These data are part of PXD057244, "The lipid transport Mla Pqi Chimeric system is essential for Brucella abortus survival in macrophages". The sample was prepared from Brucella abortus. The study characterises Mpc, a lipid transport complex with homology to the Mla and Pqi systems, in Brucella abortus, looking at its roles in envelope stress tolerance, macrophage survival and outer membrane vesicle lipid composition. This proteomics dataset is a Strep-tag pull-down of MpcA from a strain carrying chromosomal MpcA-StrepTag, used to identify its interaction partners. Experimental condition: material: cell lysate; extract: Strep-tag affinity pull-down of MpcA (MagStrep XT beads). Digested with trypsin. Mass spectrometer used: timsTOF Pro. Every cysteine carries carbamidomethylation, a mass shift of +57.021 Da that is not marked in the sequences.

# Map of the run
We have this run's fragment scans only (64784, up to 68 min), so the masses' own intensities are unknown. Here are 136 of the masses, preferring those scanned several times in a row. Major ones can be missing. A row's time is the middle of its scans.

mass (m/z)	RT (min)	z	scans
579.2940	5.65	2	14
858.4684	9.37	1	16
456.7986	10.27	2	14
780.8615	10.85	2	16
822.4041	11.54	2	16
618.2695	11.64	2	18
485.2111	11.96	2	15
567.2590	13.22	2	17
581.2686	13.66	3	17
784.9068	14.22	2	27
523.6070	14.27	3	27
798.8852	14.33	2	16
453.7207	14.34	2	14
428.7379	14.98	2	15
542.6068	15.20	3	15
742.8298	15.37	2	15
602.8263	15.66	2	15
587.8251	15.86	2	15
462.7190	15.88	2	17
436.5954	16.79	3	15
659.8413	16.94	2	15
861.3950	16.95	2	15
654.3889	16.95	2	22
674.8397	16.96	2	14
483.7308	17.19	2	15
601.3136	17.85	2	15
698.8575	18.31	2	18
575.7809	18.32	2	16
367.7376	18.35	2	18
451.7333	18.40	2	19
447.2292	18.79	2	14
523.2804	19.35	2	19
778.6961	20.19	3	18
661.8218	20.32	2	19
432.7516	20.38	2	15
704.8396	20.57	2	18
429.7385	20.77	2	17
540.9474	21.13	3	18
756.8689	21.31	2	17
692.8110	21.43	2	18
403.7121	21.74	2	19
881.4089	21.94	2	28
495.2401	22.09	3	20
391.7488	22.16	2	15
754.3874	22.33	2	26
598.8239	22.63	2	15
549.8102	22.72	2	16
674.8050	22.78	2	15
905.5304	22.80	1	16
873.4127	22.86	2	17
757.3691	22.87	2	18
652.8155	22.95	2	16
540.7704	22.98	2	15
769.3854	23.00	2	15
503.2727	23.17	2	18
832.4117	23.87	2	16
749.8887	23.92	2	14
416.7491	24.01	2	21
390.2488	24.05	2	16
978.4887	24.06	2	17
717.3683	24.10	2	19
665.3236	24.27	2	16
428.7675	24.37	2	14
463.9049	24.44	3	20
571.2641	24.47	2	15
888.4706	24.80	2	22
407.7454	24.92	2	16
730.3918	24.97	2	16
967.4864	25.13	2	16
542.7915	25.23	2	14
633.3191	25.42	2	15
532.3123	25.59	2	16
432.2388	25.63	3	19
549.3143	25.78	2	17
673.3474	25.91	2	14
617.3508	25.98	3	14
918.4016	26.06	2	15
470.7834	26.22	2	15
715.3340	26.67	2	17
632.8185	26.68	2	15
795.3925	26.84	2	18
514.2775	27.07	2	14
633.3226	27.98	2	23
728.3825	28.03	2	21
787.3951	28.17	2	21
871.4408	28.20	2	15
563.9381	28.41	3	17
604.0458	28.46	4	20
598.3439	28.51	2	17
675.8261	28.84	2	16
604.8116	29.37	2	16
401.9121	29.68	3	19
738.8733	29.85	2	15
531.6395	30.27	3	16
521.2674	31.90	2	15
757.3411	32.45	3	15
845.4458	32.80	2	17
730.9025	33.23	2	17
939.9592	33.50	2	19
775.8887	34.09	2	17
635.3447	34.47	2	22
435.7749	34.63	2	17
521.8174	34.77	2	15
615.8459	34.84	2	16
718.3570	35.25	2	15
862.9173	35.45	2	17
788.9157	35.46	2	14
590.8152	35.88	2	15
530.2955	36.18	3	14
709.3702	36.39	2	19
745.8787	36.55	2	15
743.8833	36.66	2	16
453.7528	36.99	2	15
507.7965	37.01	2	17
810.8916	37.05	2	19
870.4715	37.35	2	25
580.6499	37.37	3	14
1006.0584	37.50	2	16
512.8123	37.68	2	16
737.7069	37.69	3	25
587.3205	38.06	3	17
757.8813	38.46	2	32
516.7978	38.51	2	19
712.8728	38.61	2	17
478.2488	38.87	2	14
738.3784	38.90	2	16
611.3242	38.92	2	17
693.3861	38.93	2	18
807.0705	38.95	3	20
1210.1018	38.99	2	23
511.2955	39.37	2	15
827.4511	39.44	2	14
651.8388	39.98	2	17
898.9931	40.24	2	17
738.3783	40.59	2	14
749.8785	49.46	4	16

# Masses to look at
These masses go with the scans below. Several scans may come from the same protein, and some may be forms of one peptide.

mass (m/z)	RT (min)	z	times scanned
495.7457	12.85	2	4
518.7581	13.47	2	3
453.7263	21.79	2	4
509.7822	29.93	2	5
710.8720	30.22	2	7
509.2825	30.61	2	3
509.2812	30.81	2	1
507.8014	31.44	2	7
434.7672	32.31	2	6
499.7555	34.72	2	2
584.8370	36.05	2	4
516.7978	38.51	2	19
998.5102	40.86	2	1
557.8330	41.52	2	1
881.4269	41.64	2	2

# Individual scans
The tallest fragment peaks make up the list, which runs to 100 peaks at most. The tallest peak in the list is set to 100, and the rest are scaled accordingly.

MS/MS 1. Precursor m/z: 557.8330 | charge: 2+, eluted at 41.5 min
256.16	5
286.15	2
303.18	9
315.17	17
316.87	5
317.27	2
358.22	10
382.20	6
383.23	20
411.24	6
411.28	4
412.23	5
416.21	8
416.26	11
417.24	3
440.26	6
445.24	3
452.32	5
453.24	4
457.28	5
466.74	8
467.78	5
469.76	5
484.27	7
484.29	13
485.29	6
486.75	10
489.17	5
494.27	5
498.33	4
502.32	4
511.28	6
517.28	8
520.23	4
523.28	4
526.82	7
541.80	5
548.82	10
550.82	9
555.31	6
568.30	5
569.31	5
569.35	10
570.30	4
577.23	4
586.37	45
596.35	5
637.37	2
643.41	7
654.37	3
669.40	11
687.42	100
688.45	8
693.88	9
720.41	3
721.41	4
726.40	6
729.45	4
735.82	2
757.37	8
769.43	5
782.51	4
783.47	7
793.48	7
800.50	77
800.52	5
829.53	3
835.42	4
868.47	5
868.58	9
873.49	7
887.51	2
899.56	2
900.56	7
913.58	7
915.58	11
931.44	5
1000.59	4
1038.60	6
Fragment assignments: {"303.18": "y2", "416.26": "y3", "586.37": "y5", "687.42": "y6", "800.50": "y7", "913.58": "y8", "315.17": "b3", "669.40": "y6-18", "783.47": "y7-17"}
Candidate: SNLLTGLIQR, 0.99
From: YcjX family protein (BruAb1_1039, Q57D96)

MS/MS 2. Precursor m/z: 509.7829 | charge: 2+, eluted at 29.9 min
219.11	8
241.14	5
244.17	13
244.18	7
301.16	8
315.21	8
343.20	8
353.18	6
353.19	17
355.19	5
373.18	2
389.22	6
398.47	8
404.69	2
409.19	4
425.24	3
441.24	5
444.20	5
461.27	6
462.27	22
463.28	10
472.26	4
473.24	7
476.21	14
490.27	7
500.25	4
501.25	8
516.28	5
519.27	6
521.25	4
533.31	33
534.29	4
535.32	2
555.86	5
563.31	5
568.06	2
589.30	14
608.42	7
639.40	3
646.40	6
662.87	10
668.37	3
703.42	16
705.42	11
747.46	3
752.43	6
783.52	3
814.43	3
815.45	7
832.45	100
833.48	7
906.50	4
Fragment assignments: {"244.17": "y2", "315.21": "y3", "462.27": "y4", "533.31": "y5", "646.40": "y6", "703.42": "y7", "832.45": "y8", "373.18": "b4", "516.28": "y5-17", "814.43": "y8-18", "219.11": "int(AF)", "389.22": "int(GIAF)"}
Candidate: SVEGIAFAPK, 0.99
From: WD-repeat family protein (BruAb2_0246, Q579K1)

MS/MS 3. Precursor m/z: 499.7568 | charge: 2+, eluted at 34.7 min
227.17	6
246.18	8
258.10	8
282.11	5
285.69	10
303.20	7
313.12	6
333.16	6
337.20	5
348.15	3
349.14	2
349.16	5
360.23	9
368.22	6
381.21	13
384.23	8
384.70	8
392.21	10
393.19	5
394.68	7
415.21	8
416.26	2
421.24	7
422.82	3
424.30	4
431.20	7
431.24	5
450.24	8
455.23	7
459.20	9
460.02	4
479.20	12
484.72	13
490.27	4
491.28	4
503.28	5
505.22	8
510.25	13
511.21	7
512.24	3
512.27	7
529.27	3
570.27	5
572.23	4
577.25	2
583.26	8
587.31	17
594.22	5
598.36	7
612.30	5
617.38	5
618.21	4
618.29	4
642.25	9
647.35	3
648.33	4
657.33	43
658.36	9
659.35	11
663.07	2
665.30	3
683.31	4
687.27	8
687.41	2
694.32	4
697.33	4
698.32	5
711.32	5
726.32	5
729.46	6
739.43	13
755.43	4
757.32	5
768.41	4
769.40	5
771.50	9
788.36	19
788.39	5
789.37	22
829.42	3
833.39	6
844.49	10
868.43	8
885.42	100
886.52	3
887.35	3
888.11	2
Fragment assignments: {"381.21": "y3", "510.25": "y4", "657.33": "y5", "788.36": "y6", "394.68": "y6(2+)", "885.42": "y7", "618.29": "b5", "348.15": "int(FEA)", "479.20": "int(MFEA)"}
Candidate: LPMFEAYK, 0.99
From: YcjX family protein (BruAb1_1039, Q57D96)

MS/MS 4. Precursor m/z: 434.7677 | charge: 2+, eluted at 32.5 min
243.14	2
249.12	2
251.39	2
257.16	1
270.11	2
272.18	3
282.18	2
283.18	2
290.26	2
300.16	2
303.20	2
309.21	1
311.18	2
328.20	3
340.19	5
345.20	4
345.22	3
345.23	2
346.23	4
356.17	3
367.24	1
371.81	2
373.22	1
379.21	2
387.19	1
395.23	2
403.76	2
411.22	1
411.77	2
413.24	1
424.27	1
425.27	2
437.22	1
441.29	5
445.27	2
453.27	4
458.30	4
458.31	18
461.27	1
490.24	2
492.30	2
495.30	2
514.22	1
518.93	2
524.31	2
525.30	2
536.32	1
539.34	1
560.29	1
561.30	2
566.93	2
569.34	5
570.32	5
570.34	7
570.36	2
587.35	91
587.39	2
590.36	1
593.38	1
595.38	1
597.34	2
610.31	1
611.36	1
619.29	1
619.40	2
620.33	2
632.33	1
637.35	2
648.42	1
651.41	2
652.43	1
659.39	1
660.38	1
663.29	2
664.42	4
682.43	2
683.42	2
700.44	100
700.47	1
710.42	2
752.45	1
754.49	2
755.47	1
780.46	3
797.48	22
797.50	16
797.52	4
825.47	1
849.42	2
Fragment assignments: {"345.23": "y3", "458.31": "y4", "587.35": "y5", "700.44": "y6", "797.48": "y7", "282.18": "b3", "411.22": "b4", "524.31": "b5", "328.20": "y3-17", "441.29": "y4-17", "569.34": "y5-18", "570.32": "y5-17", "682.43": "y6-18", "683.42": "y6-17", "780.46": "y7-17", "300.16": "int(ELG)", "340.19": "int(PLE)", "453.27": "int(PLEL)"}
Candidate: APLELGLR, 0.99
From: WD-repeat family protein (BruAb2_0246, Q579K1)

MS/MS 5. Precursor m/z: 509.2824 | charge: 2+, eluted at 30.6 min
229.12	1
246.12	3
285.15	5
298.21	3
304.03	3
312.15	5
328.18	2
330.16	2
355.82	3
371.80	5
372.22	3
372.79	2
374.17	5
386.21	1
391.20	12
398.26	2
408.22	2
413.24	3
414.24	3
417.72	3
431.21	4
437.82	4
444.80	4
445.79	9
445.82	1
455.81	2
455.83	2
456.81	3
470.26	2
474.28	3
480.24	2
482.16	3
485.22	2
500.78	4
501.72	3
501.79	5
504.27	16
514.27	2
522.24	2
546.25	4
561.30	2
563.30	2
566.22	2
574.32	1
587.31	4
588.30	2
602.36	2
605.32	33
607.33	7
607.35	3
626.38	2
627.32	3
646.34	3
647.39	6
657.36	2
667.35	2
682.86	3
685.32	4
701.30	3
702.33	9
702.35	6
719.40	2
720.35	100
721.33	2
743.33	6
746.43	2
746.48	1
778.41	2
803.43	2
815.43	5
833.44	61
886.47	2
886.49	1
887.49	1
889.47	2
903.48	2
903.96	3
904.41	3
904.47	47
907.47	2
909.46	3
Fragment assignments: {"391.20": "y3", "504.27": "y4", "605.32": "y5", "720.35": "y6", "833.44": "y7", "904.47": "y8", "298.21": "b3", "413.24": "b4", "374.17": "y3-17", "587.31": "y5-18", "588.30": "y5-17", "702.35": "y6-18", "815.43": "y7-18", "408.22": "y7-18(2+)", "886.47": "y8-18", "500.78": "precursor-17(2+)", "229.12": "int(LD)"}
Candidate: IALDTLTDR, 0.99
From: YcjX family protein (BruAb1_1039, Q57D96)

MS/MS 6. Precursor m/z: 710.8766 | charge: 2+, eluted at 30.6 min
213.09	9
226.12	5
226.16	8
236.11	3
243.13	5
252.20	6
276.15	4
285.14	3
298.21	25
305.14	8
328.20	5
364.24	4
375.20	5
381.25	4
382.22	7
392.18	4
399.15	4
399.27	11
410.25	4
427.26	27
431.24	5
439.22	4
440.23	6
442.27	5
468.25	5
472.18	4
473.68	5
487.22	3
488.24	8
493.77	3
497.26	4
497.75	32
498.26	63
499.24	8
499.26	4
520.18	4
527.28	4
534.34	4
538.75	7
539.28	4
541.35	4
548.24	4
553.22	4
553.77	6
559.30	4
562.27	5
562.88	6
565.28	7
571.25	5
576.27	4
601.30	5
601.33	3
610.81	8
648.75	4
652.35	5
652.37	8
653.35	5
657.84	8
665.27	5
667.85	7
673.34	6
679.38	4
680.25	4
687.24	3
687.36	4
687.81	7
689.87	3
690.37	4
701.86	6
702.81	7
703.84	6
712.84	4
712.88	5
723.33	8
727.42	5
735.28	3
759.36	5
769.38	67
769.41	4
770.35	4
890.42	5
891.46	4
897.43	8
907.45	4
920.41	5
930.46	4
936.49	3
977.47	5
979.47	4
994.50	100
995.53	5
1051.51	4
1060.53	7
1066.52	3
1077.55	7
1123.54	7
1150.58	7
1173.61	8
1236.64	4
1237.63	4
Fragment assignments: {"442.27": "y4", "769.38": "y7", "897.43": "y8", "994.50": "y9", "497.75": "y9(2+)", "1123.54": "y10", "562.27": "y10(2+)", "1236.64": "y11", "298.21": "b3", "427.26": "b4", "652.37": "b6", "979.47": "b9", "440.23": "y8-18(2+)", "977.47": "y9-17", "701.86": "precursor-18(2+)", "468.25": "int(LEPQ)", "553.22": "int(PQPDD)"}
Candidate: ALLEPQPDDAVPR, 0.99
From: YcjX family protein (BruAb1_1039, Q57D96)

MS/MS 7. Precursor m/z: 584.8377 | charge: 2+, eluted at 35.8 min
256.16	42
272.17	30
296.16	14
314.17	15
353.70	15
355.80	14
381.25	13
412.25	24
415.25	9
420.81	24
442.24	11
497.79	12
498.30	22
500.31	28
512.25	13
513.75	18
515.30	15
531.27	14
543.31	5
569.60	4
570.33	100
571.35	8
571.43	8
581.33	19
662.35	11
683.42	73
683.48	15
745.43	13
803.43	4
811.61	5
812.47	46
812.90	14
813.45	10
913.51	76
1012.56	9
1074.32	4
Fragment assignments: {"272.17": "y2", "570.33": "y5", "683.42": "y6", "812.47": "y7", "913.51": "y8", "1012.56": "y9", "256.16": "b3", "497.79": "y9-18(2+)", "581.33": "b6-18", "314.17": "int(ELA)", "412.25": "int(LANI)"}
Candidate: GVVTELANIPR, 0.99
From: WD-repeat family protein (BruAb2_0246, Q579K1)

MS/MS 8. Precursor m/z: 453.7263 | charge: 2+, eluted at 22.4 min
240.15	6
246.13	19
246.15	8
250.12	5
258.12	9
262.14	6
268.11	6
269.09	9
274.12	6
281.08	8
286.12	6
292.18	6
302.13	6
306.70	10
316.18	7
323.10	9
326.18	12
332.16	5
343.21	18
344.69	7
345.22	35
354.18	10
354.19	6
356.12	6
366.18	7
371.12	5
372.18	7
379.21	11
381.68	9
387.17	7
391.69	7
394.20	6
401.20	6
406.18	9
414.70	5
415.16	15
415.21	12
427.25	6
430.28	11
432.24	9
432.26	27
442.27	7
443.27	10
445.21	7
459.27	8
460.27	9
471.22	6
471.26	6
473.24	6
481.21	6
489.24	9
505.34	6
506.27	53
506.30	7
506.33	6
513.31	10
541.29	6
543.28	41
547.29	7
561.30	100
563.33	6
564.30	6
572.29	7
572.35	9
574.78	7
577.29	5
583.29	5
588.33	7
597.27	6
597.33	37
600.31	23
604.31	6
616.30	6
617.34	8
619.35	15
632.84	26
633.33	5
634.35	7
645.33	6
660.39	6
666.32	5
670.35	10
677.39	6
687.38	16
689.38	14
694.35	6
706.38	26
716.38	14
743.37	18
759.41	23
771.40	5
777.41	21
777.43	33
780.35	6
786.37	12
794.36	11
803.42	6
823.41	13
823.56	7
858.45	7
Fragment assignments: no assignments
Candidate: no confident match

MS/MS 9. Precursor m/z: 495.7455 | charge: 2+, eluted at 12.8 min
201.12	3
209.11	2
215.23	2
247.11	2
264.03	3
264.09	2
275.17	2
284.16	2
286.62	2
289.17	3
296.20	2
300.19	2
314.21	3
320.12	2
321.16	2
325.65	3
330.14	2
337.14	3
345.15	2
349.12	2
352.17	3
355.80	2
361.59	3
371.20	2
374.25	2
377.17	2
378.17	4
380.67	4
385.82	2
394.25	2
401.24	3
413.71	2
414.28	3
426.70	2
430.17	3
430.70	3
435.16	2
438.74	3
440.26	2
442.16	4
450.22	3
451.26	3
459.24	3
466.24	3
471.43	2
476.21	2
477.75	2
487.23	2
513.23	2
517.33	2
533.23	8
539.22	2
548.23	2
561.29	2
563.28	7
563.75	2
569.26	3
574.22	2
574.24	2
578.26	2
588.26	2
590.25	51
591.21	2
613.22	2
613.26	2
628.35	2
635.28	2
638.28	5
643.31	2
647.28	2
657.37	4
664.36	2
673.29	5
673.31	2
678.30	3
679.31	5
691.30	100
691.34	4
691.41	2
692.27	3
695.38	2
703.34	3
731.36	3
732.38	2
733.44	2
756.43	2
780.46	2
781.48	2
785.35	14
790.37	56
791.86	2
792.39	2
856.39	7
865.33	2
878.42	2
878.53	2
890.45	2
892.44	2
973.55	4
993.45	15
Fragment assignments: {"476.21": "y4", "533.23": "y5", "590.25": "y6", "691.30": "y7", "790.37": "y8", "201.12": "b2", "401.24": "b4", "330.14": "y3-17", "286.62": "y6-18(2+)", "673.29": "y7-18", "440.26": "b5-18", "487.23": "precursor-17(2+)", "296.20": "int(LVT-18)", "314.21": "int(LVT)"}
Candidate: SLVTGGEDGR, 0.99
From: WD-repeat family protein (BruAb2_0246, Q579K1)

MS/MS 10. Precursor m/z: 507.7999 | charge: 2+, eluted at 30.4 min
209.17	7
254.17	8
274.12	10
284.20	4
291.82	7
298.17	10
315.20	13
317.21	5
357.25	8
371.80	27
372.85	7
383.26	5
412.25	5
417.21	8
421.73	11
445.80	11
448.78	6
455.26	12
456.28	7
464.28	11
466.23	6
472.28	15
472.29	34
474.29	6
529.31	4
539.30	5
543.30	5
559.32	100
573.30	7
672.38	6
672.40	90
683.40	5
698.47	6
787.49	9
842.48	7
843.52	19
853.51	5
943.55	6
Fragment assignments: {"472.29": "y4", "559.32": "y5", "672.40": "y6", "943.55": "y9", "472.28": "y9(2+)", "456.28": "b5", "455.26": "y4-17", "284.20": "int(GLL)", "298.17": "int(LSP)"}
Candidate: ATGLLSPSLR, 0.90
From: YcjX family protein (BruAb1_1039, Q57D96)

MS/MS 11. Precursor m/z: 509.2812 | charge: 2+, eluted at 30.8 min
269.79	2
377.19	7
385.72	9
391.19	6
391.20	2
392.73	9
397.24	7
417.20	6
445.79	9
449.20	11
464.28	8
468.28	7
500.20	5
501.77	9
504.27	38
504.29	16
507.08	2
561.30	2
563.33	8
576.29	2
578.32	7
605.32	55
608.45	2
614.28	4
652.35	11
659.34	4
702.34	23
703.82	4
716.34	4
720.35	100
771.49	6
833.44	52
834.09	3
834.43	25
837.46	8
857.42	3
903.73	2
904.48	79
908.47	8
Same precursor as scan 5 and at about the same time. Recurring here: that scan's y3, y4, y5, y6, y7 and y8.
Fragment assignments: {"391.19": "y3", "504.27": "y4", "605.32": "y5", "720.35": "y6", "833.44": "y7", "904.48": "y8", "702.34": "y6-18"}
Candidate: IALDTLTDR, 0.99
From: YcjX family protein (BruAb1_1039, Q57D96)

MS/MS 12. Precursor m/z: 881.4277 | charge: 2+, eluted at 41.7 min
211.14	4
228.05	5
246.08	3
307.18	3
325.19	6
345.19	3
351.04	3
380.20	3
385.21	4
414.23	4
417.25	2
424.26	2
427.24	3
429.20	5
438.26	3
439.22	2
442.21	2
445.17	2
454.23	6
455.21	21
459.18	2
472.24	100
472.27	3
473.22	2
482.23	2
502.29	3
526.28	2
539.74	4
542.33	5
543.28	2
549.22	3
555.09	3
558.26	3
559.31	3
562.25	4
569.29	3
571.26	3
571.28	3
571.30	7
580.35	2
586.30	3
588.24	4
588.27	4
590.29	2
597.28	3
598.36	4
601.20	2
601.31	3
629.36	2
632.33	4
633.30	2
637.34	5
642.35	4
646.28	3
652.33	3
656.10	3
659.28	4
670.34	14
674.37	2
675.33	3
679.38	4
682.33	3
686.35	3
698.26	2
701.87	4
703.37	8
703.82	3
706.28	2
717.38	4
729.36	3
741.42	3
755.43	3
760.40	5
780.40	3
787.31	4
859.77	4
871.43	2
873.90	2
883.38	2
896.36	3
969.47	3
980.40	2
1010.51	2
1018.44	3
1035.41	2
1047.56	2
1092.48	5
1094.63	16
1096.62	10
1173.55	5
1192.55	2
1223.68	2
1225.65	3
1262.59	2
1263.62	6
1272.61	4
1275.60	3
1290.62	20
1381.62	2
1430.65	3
Fragment assignments: {"472.24": "y4", "571.30": "y5", "417.25": "b4", "632.33": "b6", "703.37": "b7", "760.40": "b8", "1092.48": "b11", "1290.62": "b13", "454.23": "y4-18", "455.21": "y4-17", "686.35": "b7-17", "1018.44": "b10-17", "1173.55": "b12-18", "1272.61": "b13-18", "325.19": "int(PLN)", "424.26": "int(VPLN)"}
Candidate: LVFGSQAGDCGVVPLNE, 0.90
From: WD-repeat family protein (BruAb2_0246, Q579K1)

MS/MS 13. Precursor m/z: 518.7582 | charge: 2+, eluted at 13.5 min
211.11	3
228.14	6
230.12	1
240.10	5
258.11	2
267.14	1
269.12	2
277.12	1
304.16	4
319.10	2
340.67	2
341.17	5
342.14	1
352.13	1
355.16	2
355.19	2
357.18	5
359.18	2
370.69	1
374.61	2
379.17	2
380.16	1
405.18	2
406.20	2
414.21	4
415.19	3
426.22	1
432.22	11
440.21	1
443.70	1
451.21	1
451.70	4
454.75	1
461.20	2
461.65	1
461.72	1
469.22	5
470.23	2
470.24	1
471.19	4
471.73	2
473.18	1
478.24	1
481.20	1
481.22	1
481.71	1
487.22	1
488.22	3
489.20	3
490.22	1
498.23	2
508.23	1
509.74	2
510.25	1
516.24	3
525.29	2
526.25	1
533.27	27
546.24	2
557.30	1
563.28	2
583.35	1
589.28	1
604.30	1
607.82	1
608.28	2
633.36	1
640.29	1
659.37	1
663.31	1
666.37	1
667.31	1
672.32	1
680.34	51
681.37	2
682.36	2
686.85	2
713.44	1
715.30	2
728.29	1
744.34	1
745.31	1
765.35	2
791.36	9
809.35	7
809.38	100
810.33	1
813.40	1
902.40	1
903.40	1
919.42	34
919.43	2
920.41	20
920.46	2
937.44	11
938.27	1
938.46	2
Fragment assignments: {"304.16": "y2", "432.22": "y3", "533.27": "y4", "267.14": "y4(2+)", "680.34": "y5", "340.67": "y5(2+)", "809.38": "y6", "937.44": "y7", "469.22": "y7(2+)", "228.14": "b2", "357.18": "b3", "414.21": "y3-18", "415.19": "y3-17", "516.24": "y4-17", "663.31": "y5-17", "791.36": "y6-18", "919.42": "y7-18", "920.41": "y7-17", "211.11": "b2-17", "487.22": "b4-17", "510.25": "precursor-17(2+)", "230.12": "int(TQ)", "240.10": "int(QE-18)", "258.11": "int(QE)", "277.12": "int(EF)", "405.18": "int(QEF)"}
Candidate: VQEFTQER, 0.99
From: WD-repeat family protein (BruAb2_0246, Q579K1)

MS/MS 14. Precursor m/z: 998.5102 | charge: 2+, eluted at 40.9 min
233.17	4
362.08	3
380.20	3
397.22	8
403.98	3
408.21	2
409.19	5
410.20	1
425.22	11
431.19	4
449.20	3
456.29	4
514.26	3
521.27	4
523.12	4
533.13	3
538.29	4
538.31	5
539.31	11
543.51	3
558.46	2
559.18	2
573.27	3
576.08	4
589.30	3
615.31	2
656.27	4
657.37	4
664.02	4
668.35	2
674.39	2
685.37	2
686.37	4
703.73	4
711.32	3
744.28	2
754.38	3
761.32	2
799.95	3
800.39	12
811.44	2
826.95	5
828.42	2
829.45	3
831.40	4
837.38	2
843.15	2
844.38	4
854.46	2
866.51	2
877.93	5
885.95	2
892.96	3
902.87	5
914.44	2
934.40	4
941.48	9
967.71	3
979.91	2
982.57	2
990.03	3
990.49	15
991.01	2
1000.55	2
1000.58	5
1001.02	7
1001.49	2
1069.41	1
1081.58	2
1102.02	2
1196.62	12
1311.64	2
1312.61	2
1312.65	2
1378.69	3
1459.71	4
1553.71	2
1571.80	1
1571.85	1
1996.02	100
Fragment assignments: {"456.29": "y4", "828.42": "y7", "1196.62": "y11", "1311.64": "y12", "1571.80": "y14", "892.96": "y16(2+)", "941.48": "y17(2+)", "425.22": "b4", "538.31": "b5", "685.37": "b6", "800.39": "b7", "1081.58": "b10", "826.95": "y15-18(2+)", "521.27": "b5-17", "668.35": "b6-17", "397.22": "a4", "1996.02": "precursor"}
Candidate: NPNVIFDPALSQDEPAIR, 0.99
From: YcjX family protein (BruAb1_1039, Q57D96)

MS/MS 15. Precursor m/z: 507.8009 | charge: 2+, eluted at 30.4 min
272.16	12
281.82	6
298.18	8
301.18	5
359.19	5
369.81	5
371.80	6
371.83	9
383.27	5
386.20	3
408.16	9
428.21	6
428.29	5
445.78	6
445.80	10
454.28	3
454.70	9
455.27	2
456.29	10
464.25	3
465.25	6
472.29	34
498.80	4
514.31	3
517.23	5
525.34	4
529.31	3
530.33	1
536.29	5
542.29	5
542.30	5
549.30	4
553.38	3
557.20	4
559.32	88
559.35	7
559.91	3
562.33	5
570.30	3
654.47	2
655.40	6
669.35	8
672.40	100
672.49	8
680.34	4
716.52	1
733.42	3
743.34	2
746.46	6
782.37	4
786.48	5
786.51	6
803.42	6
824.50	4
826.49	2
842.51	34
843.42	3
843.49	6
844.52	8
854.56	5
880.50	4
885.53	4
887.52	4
Same precursor as scan 10 and at about the same time. Shared peaks include that scan's b5, y4, y5 and y6.
Fragment assignments: {"472.29": "y4", "559.32": "y5", "672.40": "y6", "842.51": "y8", "456.29": "b5", "454.28": "y4-18", "455.27": "y4-17", "824.50": "y8-18", "428.29": "a5", "498.80": "precursor-18(2+)", "272.16": "int(TGL)"}
Candidate: ATGLLSPSLR, 0.90
From: YcjX family protein (BruAb1_1039, Q57D96)

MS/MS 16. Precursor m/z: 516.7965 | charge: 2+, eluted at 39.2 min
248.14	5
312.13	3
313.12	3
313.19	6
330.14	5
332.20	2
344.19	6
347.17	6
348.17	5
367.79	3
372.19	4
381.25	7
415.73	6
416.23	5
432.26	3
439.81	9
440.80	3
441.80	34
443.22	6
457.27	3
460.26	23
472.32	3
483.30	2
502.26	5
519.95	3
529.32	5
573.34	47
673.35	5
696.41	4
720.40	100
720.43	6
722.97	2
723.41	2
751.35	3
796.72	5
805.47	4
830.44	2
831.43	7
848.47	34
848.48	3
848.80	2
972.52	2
Fragment assignments: {"347.17": "y3", "720.40": "y6", "848.47": "y7", "313.19": "b3", "460.26": "b4", "573.34": "b5", "330.14": "y3-17", "830.44": "y7-18", "831.43": "y7-17", "415.73": "y7-18(2+)", "416.23": "y7-17(2+)", "443.22": "b4-17", "432.26": "a4"}
Candidate: ALQFLIGDR, 0.99
From: YcjX family protein (BruAb1_1039, Q57D96)

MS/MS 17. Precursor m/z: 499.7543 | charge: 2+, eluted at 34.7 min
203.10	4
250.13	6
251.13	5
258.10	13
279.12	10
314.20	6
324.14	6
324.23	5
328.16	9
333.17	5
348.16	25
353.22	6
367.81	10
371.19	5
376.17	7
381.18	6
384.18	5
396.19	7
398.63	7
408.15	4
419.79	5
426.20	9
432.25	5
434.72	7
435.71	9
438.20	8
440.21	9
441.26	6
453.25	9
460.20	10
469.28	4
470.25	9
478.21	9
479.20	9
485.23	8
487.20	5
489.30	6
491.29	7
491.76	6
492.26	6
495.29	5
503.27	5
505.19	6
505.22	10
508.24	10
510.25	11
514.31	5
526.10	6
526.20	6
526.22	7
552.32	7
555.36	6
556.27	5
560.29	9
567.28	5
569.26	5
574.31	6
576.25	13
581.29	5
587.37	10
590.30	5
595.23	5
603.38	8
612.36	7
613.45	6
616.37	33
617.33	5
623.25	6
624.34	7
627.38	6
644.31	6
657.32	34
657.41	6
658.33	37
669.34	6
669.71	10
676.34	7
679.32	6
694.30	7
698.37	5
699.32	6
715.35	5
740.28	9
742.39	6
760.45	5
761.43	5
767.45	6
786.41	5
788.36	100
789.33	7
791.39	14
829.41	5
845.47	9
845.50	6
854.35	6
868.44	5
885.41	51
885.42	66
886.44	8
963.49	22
Same precursor as scan 3 and at about the same time. Shared peaks include that scan's y4, y5, y6 and y7.
Fragment assignments: {"510.25": "y4", "657.32": "y5", "788.36": "y6", "885.42": "y7", "348.16": "int(FEA)", "376.17": "int(PMF)", "479.20": "int(MFEA)", "576.25": "int(PMFEA)"}
Candidate: LPMFEAYK, 0.95
From: YcjX family protein (BruAb1_1039, Q57D96)

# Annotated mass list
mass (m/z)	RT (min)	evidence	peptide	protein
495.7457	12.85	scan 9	SLVTGGEDGR	WD-repeat family protein (Q579K1)
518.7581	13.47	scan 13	VQEFTQER	WD-repeat family protein (Q579K1)
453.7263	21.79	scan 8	unknown	-
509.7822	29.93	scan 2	SVEGIAFAPK	WD-repeat family protein (Q579K1)
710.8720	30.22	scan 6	ALLEPQPDDAVPR	YcjX family protein (Q57D96)
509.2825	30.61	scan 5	IALDTLTDR	YcjX family protein (Q57D96)
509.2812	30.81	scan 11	IALDTLTDR	YcjX family protein (Q57D96)
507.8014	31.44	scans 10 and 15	ATGLLSPSLR	YcjX family protein (Q57D96)
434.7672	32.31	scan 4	APLELGLR	WD-repeat family protein (Q579K1)
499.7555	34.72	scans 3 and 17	LPMFEAYK	YcjX family protein (Q57D96)
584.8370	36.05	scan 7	GVVTELANIPR	WD-repeat family protein (Q579K1)
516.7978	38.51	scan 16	ALQFLIGDR	YcjX family protein (Q57D96)
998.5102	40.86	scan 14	NPNVIFDPALSQDEPAIR	YcjX family protein (Q57D96)
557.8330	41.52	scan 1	SNLLTGLIQR	YcjX family protein (Q57D96)
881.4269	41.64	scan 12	LVFGSQAGDCGVVPLNE	WD-repeat family protein (Q579K1)

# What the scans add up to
- Scans 1, 3, 5, 6, 10, 11, 14, 15, 16 and 17: 7 peptides of YcjX family protein (BruAb1_1039, Q57D96). These scans cover residues 13-31, 59-66, 73-85, 320-329, 431-448 and 476-484 of its 486 residues.
- Scans 2, 4, 7, 9, 12 and 13: 6 peptides of WD-repeat family protein (BruAb2_0246, Q579K1). These scans cover residues 59-68, 76-86, 117-134, 242-249 and 308-324 of its 324 residues.